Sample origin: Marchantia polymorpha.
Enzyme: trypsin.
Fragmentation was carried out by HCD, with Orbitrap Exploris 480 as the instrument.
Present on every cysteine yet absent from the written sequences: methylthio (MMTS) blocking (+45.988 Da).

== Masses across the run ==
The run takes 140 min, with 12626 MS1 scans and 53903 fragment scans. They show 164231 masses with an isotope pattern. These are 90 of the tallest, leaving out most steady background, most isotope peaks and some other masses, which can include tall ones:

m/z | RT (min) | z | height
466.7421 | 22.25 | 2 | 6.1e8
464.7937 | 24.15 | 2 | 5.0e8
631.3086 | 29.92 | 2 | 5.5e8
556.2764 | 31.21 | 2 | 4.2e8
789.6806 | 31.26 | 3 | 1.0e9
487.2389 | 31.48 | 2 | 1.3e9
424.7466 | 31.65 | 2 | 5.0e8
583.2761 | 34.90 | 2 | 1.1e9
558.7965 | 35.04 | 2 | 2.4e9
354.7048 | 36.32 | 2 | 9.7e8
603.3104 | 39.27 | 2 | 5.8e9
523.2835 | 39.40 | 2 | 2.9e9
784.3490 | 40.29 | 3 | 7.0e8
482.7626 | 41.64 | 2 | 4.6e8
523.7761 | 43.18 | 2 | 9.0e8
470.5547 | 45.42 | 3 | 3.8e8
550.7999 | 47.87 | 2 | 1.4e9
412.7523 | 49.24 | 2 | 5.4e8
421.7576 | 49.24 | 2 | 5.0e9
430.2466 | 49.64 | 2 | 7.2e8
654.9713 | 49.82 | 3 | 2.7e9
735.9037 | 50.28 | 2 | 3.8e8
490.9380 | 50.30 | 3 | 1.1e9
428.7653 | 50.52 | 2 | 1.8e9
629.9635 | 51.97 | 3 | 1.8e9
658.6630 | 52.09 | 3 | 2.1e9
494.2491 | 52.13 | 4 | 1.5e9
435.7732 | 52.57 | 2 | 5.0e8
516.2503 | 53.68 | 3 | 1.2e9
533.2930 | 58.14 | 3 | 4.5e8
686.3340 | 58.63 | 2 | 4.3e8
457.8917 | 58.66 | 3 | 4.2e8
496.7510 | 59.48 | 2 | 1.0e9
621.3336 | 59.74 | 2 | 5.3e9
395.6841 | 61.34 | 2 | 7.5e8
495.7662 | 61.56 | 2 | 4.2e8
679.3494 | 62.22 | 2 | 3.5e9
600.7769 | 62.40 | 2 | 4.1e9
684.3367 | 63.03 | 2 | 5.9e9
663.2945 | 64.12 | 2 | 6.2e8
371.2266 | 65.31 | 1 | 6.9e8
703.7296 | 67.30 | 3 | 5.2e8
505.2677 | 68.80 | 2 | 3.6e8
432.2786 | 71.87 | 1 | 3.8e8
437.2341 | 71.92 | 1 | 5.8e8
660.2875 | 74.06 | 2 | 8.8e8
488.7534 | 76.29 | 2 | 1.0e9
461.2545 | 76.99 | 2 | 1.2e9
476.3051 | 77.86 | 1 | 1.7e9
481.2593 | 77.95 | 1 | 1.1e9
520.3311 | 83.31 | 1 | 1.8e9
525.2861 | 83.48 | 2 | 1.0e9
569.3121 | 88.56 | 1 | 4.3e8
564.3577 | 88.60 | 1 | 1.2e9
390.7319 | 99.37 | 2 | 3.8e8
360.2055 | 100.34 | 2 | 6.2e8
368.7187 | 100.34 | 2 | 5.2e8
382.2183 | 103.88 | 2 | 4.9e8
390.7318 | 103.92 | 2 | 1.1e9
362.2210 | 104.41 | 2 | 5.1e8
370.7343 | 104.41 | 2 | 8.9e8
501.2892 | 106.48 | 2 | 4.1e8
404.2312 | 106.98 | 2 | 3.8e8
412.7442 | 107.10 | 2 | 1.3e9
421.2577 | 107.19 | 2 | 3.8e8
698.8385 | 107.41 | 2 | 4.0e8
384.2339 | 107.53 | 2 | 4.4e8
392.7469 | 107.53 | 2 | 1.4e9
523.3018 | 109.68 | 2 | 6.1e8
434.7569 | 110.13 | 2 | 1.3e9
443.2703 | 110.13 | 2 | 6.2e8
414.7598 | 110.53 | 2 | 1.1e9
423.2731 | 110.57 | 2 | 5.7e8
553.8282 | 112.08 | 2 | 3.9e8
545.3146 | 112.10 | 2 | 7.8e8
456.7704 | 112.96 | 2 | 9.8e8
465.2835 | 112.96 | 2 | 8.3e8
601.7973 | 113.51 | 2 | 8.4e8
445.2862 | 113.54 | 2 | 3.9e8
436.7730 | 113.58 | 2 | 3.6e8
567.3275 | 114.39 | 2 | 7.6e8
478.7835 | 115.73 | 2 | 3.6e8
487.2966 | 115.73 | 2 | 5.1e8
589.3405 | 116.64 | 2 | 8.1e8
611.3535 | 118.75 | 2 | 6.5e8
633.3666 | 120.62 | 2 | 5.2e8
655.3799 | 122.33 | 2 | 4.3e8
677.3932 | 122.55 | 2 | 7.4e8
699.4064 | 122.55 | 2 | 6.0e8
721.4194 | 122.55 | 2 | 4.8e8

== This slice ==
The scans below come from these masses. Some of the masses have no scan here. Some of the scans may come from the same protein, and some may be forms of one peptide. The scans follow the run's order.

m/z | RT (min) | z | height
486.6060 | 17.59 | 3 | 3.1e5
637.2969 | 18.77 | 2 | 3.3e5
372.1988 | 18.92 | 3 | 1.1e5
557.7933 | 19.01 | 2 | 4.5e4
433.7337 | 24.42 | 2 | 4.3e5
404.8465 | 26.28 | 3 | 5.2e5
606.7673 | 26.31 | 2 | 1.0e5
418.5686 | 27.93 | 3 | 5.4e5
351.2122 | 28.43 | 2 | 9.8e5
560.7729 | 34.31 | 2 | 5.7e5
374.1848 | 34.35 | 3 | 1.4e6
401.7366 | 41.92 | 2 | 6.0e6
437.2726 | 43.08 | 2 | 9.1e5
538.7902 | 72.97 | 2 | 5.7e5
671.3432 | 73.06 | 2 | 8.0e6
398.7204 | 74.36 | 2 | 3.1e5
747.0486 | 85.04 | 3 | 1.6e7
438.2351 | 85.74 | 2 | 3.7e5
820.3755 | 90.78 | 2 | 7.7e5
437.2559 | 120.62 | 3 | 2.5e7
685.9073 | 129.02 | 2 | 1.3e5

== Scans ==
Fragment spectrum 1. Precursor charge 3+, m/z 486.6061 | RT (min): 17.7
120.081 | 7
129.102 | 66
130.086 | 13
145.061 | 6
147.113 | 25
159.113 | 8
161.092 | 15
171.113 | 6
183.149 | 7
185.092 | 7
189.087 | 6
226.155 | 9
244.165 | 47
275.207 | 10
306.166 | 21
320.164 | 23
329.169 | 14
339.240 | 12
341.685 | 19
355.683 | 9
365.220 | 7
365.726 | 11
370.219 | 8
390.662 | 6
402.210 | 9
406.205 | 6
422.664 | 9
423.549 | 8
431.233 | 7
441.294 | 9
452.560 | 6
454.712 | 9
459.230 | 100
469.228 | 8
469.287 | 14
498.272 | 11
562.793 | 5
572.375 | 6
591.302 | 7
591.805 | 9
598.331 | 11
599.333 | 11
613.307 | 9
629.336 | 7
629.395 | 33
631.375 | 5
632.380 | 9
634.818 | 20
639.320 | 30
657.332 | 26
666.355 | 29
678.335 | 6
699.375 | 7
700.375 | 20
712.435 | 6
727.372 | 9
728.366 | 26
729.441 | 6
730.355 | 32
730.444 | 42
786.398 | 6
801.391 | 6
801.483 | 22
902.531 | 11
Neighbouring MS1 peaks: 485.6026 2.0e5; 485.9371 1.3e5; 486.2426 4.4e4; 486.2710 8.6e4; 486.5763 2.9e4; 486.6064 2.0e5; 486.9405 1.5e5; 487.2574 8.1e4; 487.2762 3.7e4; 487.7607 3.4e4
Peaks accounted for: 147.113 (y1 +K) | 275.207 (y2 +K) | 572.375 (y5 +SPL) | 629.395 (y6 +G) | 730.444 (y7 +T) | 365.726 (y7^2) | 801.483 (y8 +A) | 902.531 (y9 +T) | 402.210 (b4) | 459.230 (b5 +G) | 657.332 (b7 +PT) | 329.169 (b7^2) | 728.366 (b8 +A) | 129.102 (y1-H2O) | 130.086 (y1-NH3) | 712.435 (y7-H2O) | 639.320 (b7-H2O) | 320.164 (b7-H2O^2) | 355.683 (b8-H2O^2) | 406.205 (b9-H2O^2) | 431.233 (a5) | 629.336 (a7) | 700.375 (a8) | 145.061 (internal GS) | 185.092 (internal SP) | 339.240 (internal PLK)
Best candidate: RTGSGPTATGSPLKK, very strong, 99%
Protein: EF-hand domain-containing protein (AXG93_1054s1340, A0A176WMR0)

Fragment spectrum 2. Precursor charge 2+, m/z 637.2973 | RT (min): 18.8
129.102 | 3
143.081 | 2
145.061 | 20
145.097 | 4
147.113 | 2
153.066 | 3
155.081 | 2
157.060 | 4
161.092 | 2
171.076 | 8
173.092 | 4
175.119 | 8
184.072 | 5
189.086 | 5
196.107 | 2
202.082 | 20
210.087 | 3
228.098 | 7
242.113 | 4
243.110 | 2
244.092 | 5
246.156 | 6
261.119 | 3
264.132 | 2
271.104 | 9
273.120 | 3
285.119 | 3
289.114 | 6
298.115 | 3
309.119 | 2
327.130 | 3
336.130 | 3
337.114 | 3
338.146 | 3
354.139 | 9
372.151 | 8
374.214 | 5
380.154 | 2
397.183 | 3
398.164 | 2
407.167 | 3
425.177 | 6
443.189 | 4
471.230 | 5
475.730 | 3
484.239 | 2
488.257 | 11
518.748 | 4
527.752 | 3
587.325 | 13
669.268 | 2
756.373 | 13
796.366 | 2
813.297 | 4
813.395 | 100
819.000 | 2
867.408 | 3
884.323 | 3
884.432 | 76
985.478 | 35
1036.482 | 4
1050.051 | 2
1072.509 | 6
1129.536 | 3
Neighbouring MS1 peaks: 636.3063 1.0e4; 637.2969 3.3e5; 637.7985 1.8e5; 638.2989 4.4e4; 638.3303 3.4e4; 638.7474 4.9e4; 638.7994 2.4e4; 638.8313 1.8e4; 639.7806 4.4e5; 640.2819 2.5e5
Peaks accounted for: no assignments
Best candidate: no confident match

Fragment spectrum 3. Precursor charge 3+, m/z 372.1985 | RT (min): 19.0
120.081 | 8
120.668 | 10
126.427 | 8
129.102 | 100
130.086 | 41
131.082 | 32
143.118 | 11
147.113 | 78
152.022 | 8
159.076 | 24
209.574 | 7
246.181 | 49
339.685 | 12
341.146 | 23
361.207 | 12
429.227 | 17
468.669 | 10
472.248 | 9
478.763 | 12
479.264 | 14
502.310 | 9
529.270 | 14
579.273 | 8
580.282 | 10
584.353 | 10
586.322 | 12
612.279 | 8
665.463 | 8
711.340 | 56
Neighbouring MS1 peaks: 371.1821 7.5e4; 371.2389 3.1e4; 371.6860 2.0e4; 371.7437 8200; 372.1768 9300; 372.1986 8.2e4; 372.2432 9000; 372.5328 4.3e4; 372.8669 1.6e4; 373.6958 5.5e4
Peaks accounted for: 147.113 (y1 +K) | 246.181 (y2 +V) | 361.207 (y3 +D) | 586.322 (y5 +PQ) | 429.227 (y7^2 +RD) | 478.763 (y8^2 +V) | 159.076 (b2 +GT) | 529.270 (b5 +VRD) | 129.102 (y1-H2O) | 130.086 (y1-NH3) | 131.082 (a2) | 341.146 (internal DPQ) | 472.248 (internal TVRD)
Best candidate: GTVRDPQDVK, very strong, 99%
Protein: NAD-dependent epimerase/dehydratase domain-containing protein (AXG93_3217s1380, A0A176VXW8)

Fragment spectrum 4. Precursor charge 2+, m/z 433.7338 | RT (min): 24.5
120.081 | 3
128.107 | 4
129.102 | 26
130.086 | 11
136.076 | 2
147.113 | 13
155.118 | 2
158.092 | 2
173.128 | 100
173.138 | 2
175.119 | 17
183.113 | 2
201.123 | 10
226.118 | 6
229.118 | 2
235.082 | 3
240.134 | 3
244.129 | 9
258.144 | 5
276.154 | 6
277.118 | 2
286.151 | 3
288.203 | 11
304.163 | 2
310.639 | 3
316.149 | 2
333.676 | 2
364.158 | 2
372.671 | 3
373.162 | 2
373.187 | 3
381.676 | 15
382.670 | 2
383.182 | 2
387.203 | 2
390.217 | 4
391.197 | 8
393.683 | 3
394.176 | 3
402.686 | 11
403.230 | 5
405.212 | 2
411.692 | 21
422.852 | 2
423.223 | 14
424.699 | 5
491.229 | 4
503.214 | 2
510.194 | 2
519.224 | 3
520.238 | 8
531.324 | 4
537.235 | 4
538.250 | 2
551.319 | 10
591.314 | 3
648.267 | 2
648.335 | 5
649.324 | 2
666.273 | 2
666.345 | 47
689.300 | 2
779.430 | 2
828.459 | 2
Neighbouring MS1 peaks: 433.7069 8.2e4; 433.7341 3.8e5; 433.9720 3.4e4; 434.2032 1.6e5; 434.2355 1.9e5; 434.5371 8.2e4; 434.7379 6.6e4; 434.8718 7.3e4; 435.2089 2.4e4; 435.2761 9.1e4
Peaks accounted for: 147.113 (y1 +K) | 276.154 (y2 +E) | 423.223 (y3 +F) | 551.319 (y4 +K) | 666.345 (y5 +D) | 333.676 (y5^2) | 779.430 (y6 +I) | 390.217 (y6^2) | 201.123 (b2 +SI) | 316.149 (b3 +D) | 591.314 (b5 +KF) | 129.102 (y1-H2O) | 130.086 (y1-NH3) | 258.144 (y2-H2O) | 405.212 (y3-H2O) | 648.335 (y5-H2O) | 649.324 (y5-NH3) | 183.113 (b2-H2O) | 173.128 (a2) | 229.118 (internal ID) | 244.129 (internal DK) | 277.118 (internal FE) | 391.197 (internal DKF) | 520.238 (internal DKFE) | 120.081 (immonium F)
Best candidate: SIDKFEK, very strong, 99%
Protein: Uncharacterized protein (Mp_4g16280, A0AAF6BAG4)

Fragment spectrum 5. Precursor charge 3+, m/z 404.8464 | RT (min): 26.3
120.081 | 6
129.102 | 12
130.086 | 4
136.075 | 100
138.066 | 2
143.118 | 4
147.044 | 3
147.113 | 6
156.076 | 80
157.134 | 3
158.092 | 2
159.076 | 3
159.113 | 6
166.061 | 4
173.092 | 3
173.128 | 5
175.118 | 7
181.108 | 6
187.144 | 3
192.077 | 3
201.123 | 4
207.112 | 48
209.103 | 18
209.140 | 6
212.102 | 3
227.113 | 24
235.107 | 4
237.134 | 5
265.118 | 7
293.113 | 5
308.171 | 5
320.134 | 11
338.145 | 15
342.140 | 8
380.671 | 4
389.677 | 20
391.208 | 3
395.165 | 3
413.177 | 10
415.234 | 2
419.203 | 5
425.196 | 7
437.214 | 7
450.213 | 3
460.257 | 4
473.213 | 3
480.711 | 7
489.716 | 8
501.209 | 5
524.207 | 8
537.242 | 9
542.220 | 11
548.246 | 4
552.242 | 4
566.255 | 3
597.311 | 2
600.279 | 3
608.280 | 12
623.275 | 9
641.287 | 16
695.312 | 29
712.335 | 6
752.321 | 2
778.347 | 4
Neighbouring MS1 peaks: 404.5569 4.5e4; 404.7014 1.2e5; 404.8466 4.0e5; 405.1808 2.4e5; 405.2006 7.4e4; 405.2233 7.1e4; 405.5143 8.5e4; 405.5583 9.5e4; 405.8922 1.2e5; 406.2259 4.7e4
Peaks accounted for: 156.076 (y1 +H) | 227.113 (y2 +A) | 342.140 (y3 +N(+0.98)) | 413.177 (y4 +A) | 542.220 (y5 +E) | 641.287 (y6 +V) | 778.347 (y7 +H) | 389.677 (y7^2) | 425.196 (y8^2 +A) | 489.716 (y9^2 +E) | 235.107 (b2 +AY) | 138.066 (y1-H2O) | 209.103 (y2-H2O) | 395.165 (y4-H2O) | 524.207 (y5-H2O) | 623.275 (y6-H2O) | 380.671 (y7-H2O^2) | 480.711 (y9-H2O^2) | 207.112 (a2) | 209.140 (internal HV-CO) | 237.134 (internal HV) | 265.118 (internal YE-CO) | 293.113 (internal YE) | 308.171 (internal AHV) | 320.134 (internal EAH-H2O) | 338.145 (internal EAH) | 437.214 (internal EAHV) | 501.209 (internal YEAH) | 136.075 (immonium Y)
Best candidate: AYEAHVEAN(+0.98)AH, very strong, 99%
Protein: Glycine cleavage system H protein (AXG93_1356s1060, A0A176WRY6)

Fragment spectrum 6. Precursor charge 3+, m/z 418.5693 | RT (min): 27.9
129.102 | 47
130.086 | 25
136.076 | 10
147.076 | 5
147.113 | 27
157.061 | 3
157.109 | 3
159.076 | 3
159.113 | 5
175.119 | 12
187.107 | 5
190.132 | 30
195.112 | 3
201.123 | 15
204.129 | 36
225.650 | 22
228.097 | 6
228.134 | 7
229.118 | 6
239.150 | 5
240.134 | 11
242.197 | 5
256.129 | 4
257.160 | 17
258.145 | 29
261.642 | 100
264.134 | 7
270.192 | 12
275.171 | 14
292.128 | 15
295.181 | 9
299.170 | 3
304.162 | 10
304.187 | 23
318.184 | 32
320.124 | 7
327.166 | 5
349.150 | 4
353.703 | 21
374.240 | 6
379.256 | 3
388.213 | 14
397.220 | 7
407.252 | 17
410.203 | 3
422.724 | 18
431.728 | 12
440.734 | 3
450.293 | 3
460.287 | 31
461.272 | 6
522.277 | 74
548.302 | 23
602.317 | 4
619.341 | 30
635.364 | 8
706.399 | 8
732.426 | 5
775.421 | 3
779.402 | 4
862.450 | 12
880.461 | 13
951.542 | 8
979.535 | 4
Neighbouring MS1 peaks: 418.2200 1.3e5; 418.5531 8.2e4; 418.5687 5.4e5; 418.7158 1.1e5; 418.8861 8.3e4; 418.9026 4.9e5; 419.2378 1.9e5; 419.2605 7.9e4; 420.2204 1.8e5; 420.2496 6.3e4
Peaks accounted for: 147.113 (y1 +K) | 275.171 (y2 +Q) | 374.240 (y3 +V) | 461.272 (y4 +S) | 548.302 (y5 +S) | 619.341 (y6 +A) | 732.426 (y7 +L) | 270.192 (b2 +RL) | 407.252 (b3 +H) | 204.129 (b3^2) | 522.277 (b4 +D) | 261.642 (b4^2) | 635.364 (b5 +L) | 318.184 (b5^2) | 706.399 (b6 +A) | 353.703 (b6^2) | 397.220 (b7^2 +S) | 880.461 (b8 +S) | 440.734 (b8^2) | 979.535 (b9 +V) | 129.102 (y1-H2O) | 130.086 (y1-NH3) | 257.160 (y2-H2O) | 258.145 (y2-NH3) | 602.317 (y6-NH3) | 775.421 (b7-H2O) | 388.213 (b7-H2O^2) | 862.450 (b8-H2O) | 431.728 (b8-H2O^2) | 242.197 (a2) | 379.256 (a3) | 951.542 (a9) | 159.076 (internal AS) | 159.113 (internal SV-CO) | 187.107 (internal SV) | 201.123 (internal DL-CO) | 228.134 (internal VQ) | 229.118 (internal DL)
Best candidate: RLHDLASSVQK, very strong, 99%
Protein: START domain-containing protein (AXG93_3818s1050, A0A176VHR0)

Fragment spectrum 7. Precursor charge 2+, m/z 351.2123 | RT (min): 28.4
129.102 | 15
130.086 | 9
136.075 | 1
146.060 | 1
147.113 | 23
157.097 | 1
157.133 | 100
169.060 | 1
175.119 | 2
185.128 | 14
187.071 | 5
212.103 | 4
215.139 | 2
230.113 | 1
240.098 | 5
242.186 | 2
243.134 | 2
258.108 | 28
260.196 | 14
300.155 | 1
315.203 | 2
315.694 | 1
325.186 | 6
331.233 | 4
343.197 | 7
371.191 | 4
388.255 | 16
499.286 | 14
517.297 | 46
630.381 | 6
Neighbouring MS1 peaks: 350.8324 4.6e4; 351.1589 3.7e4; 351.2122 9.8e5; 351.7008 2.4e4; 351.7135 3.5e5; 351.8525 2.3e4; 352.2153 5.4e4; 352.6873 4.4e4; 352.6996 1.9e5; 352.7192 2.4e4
Peaks accounted for: 147.113 (y1 +K) | 260.196 (y2 +I) | 331.233 (y3 +A) | 388.255 (y4 +G) | 517.297 (y5 +E) | 630.381 (y6 +I) | 315.694 (y6^2) | 185.128 (b2 +AI) | 371.191 (b4 +EG) | 129.102 (y1-H2O) | 130.086 (y1-NH3) | 242.186 (y2-H2O) | 499.286 (y5-H2O) | 157.133 (a2) | 343.197 (a4) | 169.060 (internal EG-H2O) | 187.071 (internal EG) | 215.139 (internal IE-CO) | 240.098 (internal EGA-H2O) | 243.134 (internal IE) | 258.108 (internal EGA) | 300.155 (internal IEG)
Best candidate: AIEGAIK, weak, 50% / ALEGALK, weak, 50%
The I/L forms fit the peaks equally well.
Protein: Cytochrome P450 (AXG93_3218s1280, A0A176WJC2)

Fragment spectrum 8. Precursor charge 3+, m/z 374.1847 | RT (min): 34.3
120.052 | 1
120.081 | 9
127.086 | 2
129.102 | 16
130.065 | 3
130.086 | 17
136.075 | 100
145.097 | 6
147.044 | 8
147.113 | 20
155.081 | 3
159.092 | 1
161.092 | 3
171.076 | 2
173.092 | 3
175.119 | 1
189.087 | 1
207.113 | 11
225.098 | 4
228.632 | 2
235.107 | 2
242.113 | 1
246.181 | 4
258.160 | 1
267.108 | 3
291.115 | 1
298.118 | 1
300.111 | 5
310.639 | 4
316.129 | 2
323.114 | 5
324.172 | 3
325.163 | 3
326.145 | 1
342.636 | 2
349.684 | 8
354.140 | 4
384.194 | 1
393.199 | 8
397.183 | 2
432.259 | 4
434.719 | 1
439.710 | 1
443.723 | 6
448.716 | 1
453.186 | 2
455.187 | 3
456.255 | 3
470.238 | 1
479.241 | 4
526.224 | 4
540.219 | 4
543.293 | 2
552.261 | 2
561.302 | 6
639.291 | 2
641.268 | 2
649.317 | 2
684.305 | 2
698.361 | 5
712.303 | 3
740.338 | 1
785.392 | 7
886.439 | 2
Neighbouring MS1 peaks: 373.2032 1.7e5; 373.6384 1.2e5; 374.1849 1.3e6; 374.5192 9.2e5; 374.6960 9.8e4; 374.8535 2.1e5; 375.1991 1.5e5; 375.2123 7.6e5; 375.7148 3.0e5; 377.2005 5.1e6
Peaks accounted for: 147.113 (y1 +K) | 246.181 (y2 +V) | 432.259 (y3 +W) | 561.302 (y4 +E) | 698.361 (y5 +H) | 349.684 (y5^2) | 785.392 (y6 +S) | 393.199 (y6^2) | 886.439 (y7 +T) | 443.723 (y7^2) | 479.241 (y8^2 +A) | 235.107 (b2 +YA) | 129.102 (y1-H2O) | 130.086 (y1-NH3) | 543.293 (y4-H2O) | 384.194 (y6-H2O^2) | 434.719 (y7-H2O^2) | 470.238 (y8-H2O^2) | 207.113 (a2) | 145.097 (internal AT-CO) | 155.081 (internal AT-H2O) | 161.092 (internal TS-CO) | 171.076 (internal TS-H2O) | 173.092 (internal AT) | 189.087 (internal TS) | 225.098 (internal SH) | 267.108 (internal HE) | 298.118 (internal EW-H2O) | 316.129 (internal EW) | 326.145 (internal TSH) | 354.140 (internal SHE) | 397.183 (internal ATSH) | 453.186 (internal HEW) | 455.187 (internal TSHE) | 540.219 (internal SHEW) | 136.075 (immonium Y) | 159.092 (immonium W)
Best candidate: YATSHEWVK, very strong, 99%
Protein: Glycine cleavage system H protein (AXG93_1356s1060, A0A176WRY6)

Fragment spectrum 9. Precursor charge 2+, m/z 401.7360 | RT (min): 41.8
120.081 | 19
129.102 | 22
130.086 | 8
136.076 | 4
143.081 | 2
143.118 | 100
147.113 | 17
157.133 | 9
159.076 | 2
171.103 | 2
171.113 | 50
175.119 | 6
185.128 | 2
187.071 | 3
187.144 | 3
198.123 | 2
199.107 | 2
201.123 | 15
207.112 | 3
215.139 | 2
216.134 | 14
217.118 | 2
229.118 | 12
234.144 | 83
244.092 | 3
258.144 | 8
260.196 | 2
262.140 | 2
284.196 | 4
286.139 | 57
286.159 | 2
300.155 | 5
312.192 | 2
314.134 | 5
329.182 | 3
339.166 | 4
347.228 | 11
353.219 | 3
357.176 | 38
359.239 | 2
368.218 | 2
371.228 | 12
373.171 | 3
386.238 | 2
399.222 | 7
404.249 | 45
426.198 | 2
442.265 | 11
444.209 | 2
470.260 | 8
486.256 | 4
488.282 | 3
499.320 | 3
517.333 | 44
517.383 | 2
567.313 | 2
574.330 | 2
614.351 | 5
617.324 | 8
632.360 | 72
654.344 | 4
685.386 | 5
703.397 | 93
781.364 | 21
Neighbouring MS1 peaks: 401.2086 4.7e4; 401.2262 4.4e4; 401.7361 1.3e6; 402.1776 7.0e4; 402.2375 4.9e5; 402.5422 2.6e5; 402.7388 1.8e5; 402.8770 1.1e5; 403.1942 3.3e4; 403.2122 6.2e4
Peaks accounted for: 147.113 (y1 +K) | 234.144 (y2 +S) | 347.228 (y3 +I) | 404.249 (y4 +G) | 517.333 (y5 +L) | 632.360 (y6 +D) | 703.397 (y7 +A) | 171.113 (b2 +VA) | 286.139 (b3 +D) | 399.222 (b4 +L) | 129.102 (y1-H2O) | 130.086 (y1-NH3) | 216.134 (y2-H2O) | 217.118 (y2-NH3) | 386.238 (y4-H2O) | 499.320 (y5-H2O) | 614.351 (y6-H2O) | 685.386 (y7-H2O) | 143.118 (a2) | 258.144 (a3) | 371.228 (a4) | 159.076 (internal AD-CO) | 187.071 (internal AD) | 201.123 (internal IS) | 229.118 (internal DL) | 284.196 (internal LGI) | 300.155 (internal ADL) | 357.176 (internal ADLG)
Best candidate: VADLGISK, very strong, 99%
Protein: Protein kinase domain-containing protein (AXG93_3472s1030, A0A176WMU2)

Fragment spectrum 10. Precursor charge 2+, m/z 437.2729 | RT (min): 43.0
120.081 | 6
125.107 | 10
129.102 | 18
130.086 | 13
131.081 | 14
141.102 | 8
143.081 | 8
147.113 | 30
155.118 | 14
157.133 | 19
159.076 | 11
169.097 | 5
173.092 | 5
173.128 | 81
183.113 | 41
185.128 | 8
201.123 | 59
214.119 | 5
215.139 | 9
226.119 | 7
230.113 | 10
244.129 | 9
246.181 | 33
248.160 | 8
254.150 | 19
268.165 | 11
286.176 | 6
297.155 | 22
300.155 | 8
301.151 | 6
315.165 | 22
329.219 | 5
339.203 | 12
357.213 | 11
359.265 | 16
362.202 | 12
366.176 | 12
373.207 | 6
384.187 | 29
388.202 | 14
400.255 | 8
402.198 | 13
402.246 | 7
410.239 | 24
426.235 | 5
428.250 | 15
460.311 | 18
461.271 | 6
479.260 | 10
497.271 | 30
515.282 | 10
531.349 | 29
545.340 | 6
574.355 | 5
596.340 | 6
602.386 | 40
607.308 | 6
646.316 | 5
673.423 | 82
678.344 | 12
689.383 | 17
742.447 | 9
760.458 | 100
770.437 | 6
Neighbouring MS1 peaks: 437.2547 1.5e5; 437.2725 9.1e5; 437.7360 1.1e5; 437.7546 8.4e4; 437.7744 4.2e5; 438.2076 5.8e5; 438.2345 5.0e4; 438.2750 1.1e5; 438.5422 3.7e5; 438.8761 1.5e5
Peaks accounted for: 147.113 (y1 +K) | 246.181 (y2 +V) | 359.265 (y3 +I) | 460.311 (y4 +T) | 531.349 (y5 +A) | 602.386 (y6 +A) | 673.423 (y7 +A) | 760.458 (y8 +S) | 201.123 (b2 +LS) | 515.282 (b6) | 129.102 (y1-H2O) | 130.086 (y1-NH3) | 742.447 (y8-H2O) | 183.113 (b2-H2O) | 254.150 (b3-H2O) | 497.271 (b6-H2O) | 173.128 (a2) | 131.081 (internal SA-CO) | 143.081 (internal AA) | 159.076 (internal SA) | 173.092 (internal AT) | 214.119 (internal AAA) | 215.139 (internal TI) | 226.119 (internal AAT-H2O) | 230.113 (internal SAA) | 244.129 (internal AAT) | 268.165 (internal ATI-H2O) | 286.176 (internal ATI) | 301.151 (internal SAAA) | 315.165 (internal AAAT) | 357.213 (internal AATI)
Best candidate: LSAAATIVK, very strong, 99%
Protein: START domain-containing protein (AXG93_3818s1050, A0A176VHR0)
Probably co-isolated: IADLVNTK (2+), giving 185.128 (b2) | 248.160 (y2) | 300.155 (b3) | 362.202 (y3) | 461.271 (y4) | 574.355 (y5) | 689.383 (y6)

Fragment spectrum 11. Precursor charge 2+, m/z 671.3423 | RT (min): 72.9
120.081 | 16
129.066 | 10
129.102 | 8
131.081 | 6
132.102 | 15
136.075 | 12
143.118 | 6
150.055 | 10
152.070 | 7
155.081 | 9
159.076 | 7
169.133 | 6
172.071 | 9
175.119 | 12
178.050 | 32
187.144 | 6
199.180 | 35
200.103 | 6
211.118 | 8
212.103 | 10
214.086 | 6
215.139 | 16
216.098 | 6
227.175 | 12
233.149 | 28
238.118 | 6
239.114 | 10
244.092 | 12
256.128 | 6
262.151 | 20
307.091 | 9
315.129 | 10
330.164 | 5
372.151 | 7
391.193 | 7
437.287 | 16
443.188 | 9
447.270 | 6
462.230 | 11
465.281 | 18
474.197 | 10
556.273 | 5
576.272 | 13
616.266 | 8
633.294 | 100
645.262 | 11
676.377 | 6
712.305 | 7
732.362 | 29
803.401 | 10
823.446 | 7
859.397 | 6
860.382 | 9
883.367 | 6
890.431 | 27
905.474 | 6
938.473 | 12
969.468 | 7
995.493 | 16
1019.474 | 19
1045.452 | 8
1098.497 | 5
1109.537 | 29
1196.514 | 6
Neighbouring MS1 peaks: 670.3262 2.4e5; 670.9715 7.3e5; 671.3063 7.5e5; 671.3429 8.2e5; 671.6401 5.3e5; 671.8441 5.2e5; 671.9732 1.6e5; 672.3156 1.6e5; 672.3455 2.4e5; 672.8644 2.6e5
Peaks accounted for: no assignments
Best candidate: unassigned

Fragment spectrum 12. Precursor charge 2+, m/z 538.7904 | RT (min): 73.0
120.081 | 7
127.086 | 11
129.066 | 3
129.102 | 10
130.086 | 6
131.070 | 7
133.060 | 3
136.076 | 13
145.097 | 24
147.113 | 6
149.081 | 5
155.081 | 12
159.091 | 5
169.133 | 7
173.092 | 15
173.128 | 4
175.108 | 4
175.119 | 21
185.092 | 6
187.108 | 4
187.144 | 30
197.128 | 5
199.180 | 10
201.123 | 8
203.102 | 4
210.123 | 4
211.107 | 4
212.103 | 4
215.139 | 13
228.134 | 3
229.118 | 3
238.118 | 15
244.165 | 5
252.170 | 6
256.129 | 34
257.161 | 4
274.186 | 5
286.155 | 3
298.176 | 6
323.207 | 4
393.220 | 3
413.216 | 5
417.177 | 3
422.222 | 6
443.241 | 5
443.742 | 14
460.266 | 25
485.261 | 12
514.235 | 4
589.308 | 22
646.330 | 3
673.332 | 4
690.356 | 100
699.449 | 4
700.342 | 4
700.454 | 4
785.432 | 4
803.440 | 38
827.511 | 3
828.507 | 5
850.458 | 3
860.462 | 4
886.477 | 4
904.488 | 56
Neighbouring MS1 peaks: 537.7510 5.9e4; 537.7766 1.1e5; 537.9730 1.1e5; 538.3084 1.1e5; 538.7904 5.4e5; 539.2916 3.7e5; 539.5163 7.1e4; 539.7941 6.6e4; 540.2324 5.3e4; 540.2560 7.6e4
Peaks accounted for: 175.119 (y1 +R) | 274.186 (y2 +V) | 460.266 (y3 +W) | 589.308 (y4 +E) | 690.356 (y5 +T) | 803.440 (y6 +L) | 904.488 (y7 +T) | 173.092 (b2 +AT) | 257.161 (y2-NH3) | 443.241 (y3-NH3) | 286.155 (y4-H2O^2) | 673.332 (y5-NH3) | 785.432 (y6-H2O) | 393.220 (y6-H2O^2) | 886.477 (y7-H2O) | 443.742 (y7-H2O^2) | 155.081 (b2-H2O) | 256.129 (b3-H2O) | 145.097 (a2) | 175.108 (internal TT-CO) | 185.092 (internal TT-H2O) | 187.144 (internal TL-CO) | 197.128 (internal TL-H2O) | 203.102 (internal TT) | 215.139 (internal TL) | 417.177 (internal TEW) | 159.091 (immonium W)
Best candidate: ATTLTEWVR, very strong, 99%
Protein: Protein kinase domain-containing protein (AXG93_3472s1030, A0A176WMU2)

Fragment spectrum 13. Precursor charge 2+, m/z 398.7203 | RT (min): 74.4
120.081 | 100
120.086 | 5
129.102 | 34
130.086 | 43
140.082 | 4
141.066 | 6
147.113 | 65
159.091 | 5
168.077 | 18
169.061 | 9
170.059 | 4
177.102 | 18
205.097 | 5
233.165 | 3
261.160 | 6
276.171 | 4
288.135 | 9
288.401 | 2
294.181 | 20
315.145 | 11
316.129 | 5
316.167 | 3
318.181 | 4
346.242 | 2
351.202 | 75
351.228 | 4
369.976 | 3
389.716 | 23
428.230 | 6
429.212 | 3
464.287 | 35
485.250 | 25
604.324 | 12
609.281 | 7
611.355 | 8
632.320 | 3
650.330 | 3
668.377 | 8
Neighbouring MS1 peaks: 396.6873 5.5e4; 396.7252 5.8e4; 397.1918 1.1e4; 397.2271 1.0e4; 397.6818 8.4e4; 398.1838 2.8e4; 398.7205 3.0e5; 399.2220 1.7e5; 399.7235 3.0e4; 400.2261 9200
Peaks accounted for: 147.113 (y1 +K) | 294.181 (y2 +F) | 351.202 (y3 +G) | 464.287 (y4 +L) | 611.355 (y5 +F) | 668.377 (y6 +G) | 650.330 (b6) | 129.102 (y1-H2O) | 130.086 (y1-NH3) | 276.171 (y2-H2O) | 168.077 (b2-H2O) | 169.061 (b2-NH3) | 315.145 (b3-H2O) | 316.129 (b3-NH3) | 428.230 (b4-H2O) | 429.212 (b4-NH3) | 485.250 (b5-H2O) | 632.320 (b6-H2O) | 389.716 (precursor-H2O^2) | 177.102 (internal GF-CO) | 205.097 (internal GF) | 233.165 (internal FL-CO) | 261.160 (internal FL) | 318.181 (internal GFL) | 120.081 (immonium F)
Best candidate: QGFLGFK, very strong, 99%
Protein: Uncharacterized protein (Mp_4g16280, A0AAF6BAG4)

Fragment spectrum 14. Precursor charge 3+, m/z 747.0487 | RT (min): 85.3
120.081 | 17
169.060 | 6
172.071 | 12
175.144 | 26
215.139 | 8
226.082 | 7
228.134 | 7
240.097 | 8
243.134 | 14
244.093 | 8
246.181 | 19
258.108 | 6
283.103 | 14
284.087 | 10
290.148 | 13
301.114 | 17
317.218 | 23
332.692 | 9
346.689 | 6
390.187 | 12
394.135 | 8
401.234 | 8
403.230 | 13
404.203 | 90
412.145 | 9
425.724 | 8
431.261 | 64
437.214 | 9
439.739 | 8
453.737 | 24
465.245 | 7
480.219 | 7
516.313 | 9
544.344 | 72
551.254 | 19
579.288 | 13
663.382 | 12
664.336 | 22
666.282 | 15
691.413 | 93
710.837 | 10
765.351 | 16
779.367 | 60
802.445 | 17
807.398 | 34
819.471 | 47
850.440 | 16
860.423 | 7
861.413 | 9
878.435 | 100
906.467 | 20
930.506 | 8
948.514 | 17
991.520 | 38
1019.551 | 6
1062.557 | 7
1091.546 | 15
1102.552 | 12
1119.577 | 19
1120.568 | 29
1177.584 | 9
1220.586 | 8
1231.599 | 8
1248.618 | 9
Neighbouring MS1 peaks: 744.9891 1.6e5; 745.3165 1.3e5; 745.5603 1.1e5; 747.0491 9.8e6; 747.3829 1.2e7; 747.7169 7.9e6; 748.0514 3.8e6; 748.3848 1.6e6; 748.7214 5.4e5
Peaks accounted for: no assignments
Best candidate: none found

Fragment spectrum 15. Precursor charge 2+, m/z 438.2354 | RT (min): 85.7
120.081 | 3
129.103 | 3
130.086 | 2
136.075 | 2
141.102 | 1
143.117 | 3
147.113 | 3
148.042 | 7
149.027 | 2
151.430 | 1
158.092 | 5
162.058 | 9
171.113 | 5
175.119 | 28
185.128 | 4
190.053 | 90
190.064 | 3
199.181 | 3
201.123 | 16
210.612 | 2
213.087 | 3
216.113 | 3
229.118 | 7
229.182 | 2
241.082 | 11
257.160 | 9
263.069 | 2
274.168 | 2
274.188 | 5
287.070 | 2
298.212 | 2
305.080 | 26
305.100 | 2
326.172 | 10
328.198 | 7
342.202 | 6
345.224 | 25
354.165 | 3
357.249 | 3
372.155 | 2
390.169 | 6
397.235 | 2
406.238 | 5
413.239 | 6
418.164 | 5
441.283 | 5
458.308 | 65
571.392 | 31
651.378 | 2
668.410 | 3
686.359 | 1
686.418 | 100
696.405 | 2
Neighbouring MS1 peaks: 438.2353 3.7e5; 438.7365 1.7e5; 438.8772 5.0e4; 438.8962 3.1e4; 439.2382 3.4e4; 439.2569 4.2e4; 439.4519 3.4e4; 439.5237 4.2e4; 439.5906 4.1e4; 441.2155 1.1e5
Peaks accounted for: 175.119 (y1 +R) | 274.188 (y2 +V) | 345.224 (y3 +A) | 458.308 (y4 +L) | 571.392 (y5 +I) | 686.418 (y6 +D) | 190.053 (b1 +(+42.01)-M(+15.99)) | 305.080 (b2 +D) | 418.164 (b3 +I) | 158.092 (y1-NH3) | 257.160 (y2-NH3) | 328.198 (y3-NH3) | 441.283 (y4-NH3) | 668.410 (y6-H2O) | 241.082 (b2-CH4SO) | 287.070 (b2-H2O) | 354.165 (b3-CH4SO) | 162.058 (a1) | 390.169 (a3) | 406.238 (precursor-CH4SO^2) | 143.117 (internal AV-CO) | 171.113 (internal AV) | 185.128 (internal LA) | 201.123 (internal DI-CO) | 229.118 (internal DI) | 298.212 (internal ILA) | 342.202 (internal DIL) | 413.239 (internal DILA)
Best candidate: (+42.01)-M(+15.99)DILAVR, very strong, 99%
Protein: Uncharacterized protein (Mp_4g16280, A0AAF6BAG4)

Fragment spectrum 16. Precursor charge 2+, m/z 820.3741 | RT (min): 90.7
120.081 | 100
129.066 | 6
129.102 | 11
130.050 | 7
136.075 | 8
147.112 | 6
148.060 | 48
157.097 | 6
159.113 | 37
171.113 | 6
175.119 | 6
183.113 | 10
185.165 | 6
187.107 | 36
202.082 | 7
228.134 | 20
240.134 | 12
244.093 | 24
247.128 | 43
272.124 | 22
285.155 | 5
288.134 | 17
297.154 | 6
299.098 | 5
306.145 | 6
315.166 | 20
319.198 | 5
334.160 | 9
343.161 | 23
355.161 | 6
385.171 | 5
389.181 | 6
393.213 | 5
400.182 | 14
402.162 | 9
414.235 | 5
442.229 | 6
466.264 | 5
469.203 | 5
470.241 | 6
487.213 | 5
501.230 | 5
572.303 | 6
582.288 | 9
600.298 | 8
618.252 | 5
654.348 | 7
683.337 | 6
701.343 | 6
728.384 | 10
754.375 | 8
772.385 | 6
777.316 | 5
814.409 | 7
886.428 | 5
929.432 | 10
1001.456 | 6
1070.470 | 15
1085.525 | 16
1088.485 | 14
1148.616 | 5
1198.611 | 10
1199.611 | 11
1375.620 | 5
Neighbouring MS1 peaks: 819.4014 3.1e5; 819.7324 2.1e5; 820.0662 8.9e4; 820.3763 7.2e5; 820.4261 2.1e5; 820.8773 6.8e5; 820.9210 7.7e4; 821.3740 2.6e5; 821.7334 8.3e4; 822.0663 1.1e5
Peaks accounted for: 148.060 (y1 +E) | 247.128 (y2 +V) | 334.160 (y3 +S) | 129.066 (b2 +GA) | 228.134 (b3 +V) | 285.155 (b4 +G) | 400.182 (b5 +D) | 487.213 (b6 +S) | 600.298 (b7 +I) | 701.343 (b8 +T) | 772.385 (b9 +A) | 886.428 (b10 +N) | 1001.456 (b11 +D) | 1088.485 (b12 +S) | 130.050 (y1-H2O) | 469.203 (b6-H2O) | 582.288 (b7-H2O) | 683.337 (b8-H2O) | 754.375 (b9-H2O) | 1070.470 (b12-H2O) | 1375.620 (b15-H2O) | 572.303 (a7) | 129.102 (internal VG-CO) | 157.097 (internal VG) | 159.113 (internal SV-CO) | 171.113 (internal AV) | 187.107 (internal SV) | 272.124 (internal VGD) | 288.134 (internal SFA-H2O) | 306.145 (internal SFA) | 343.161 (internal AVGD) | 402.162 (internal TAND) | 120.081 (immonium F)
Best candidate: GAVGDSITANDSFASVE, very strong, 99%
Protein: Glycine cleavage system H protein (AXG93_1356s1060, A0A176WRY6)

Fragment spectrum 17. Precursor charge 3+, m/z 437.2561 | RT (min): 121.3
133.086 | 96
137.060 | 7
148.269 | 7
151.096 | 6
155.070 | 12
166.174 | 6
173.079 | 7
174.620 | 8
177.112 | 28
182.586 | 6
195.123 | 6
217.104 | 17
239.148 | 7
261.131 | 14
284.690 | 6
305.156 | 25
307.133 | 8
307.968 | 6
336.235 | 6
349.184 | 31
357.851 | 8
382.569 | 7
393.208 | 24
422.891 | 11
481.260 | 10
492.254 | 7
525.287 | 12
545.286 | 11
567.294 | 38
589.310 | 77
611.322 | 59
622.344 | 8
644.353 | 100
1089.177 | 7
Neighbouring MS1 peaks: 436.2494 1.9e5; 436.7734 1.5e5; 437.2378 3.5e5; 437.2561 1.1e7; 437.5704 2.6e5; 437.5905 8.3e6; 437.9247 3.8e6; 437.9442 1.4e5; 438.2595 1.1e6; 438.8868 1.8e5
Peaks accounted for: no assignments
Best candidate: unidentified

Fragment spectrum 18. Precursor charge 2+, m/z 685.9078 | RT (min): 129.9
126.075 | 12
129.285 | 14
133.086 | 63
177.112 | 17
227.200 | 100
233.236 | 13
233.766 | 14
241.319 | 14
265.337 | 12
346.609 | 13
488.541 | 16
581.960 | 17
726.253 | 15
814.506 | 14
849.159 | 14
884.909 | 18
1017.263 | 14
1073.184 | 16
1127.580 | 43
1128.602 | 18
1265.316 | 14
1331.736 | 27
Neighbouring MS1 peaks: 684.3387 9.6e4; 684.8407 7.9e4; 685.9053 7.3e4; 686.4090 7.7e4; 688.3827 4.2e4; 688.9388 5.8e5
Peaks accounted for: no assignments
Best candidate: unassigned

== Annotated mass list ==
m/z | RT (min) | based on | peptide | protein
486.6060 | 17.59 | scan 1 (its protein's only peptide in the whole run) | RTGSGPTATGSPLKK | EF-hand domain-containing protein (A0A176WMR0) (rests on one peptide)
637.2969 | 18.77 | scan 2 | not assigned | -
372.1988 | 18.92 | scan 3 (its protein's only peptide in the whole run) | GTVRDPQDVK | NAD-dependent epimerase/dehydratase domain-containing protein (A0A176VXW8) (rests on one peptide)
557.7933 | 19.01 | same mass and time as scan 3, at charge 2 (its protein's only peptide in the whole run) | GTVRDPQDVK | NAD-dependent epimerase/dehydratase domain-containing protein (A0A176VXW8) (rests on one peptide)
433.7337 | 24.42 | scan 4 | SIDKFEK | Uncharacterized protein (A0AAF6BAG4)
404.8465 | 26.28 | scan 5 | AYEAHVEAN(+0.98)AH | Glycine cleavage system H protein (A0A176WRY6)
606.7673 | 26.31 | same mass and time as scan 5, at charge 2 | AYEAHVEAN(+0.98)AH | Glycine cleavage system H protein (A0A176WRY6)
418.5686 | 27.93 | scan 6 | RLHDLASSVQK | START domain-containing protein (A0A176VHR0)
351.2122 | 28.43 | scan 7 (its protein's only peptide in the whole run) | AIEGAIK (I or L uncertain) | Cytochrome P450 (A0A176WJC2) (rests on one peptide)
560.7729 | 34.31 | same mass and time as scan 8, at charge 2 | YATSHEWVK | Glycine cleavage system H protein (A0A176WRY6)
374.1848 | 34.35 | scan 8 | YATSHEWVK | Glycine cleavage system H protein (A0A176WRY6)
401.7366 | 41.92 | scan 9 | VADLGISK | Protein kinase domain-containing protein (A0A176WMU2)
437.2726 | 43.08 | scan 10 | LSAAATIVK | START domain-containing protein (A0A176VHR0)
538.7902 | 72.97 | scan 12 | ATTLTEWVR | Protein kinase domain-containing protein (A0A176WMU2)
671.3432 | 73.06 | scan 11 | not assigned | -
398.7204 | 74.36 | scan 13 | QGFLGFK | Uncharacterized protein (A0AAF6BAG4)
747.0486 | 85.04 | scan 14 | not assigned | -
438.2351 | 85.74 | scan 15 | (+42.01)-M(+15.99)DILAVR | Uncharacterized protein (A0AAF6BAG4)
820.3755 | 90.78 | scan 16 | GAVGDSITANDSFASVE | Glycine cleavage system H protein (A0A176WRY6)
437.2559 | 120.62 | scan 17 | probably an ethoxylated polymer, one of a series with steps of C2H4O | -
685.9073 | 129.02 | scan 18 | not assigned | -

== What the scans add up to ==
- Scans 4, 13 and 15: 3 peptides of Uncharacterized protein (Mp_4g16280, A0AAF6BAG4). These scans cover residues 1-7, 65-71 and 510-516 of its 545 residues.
- Scans 5, 8 and 16: 3 peptides of Glycine cleavage system H protein (AXG93_1356s1060, A0A176WRY6). These scans cover residues 44-52, 80-96 and 155-165 of its 165 residues.
- Scans 6 and 10: 2 peptides of START domain-containing protein (AXG93_3818s1050, A0A176VHR0). These scans cover residues 697-716 of its 958 residues.
- Scans 9 and 12: 2 peptides of Protein kinase domain-containing protein (AXG93_3472s1030, A0A176WMU2). These scans cover residues 581-588 and 657-665 of its 788 residues.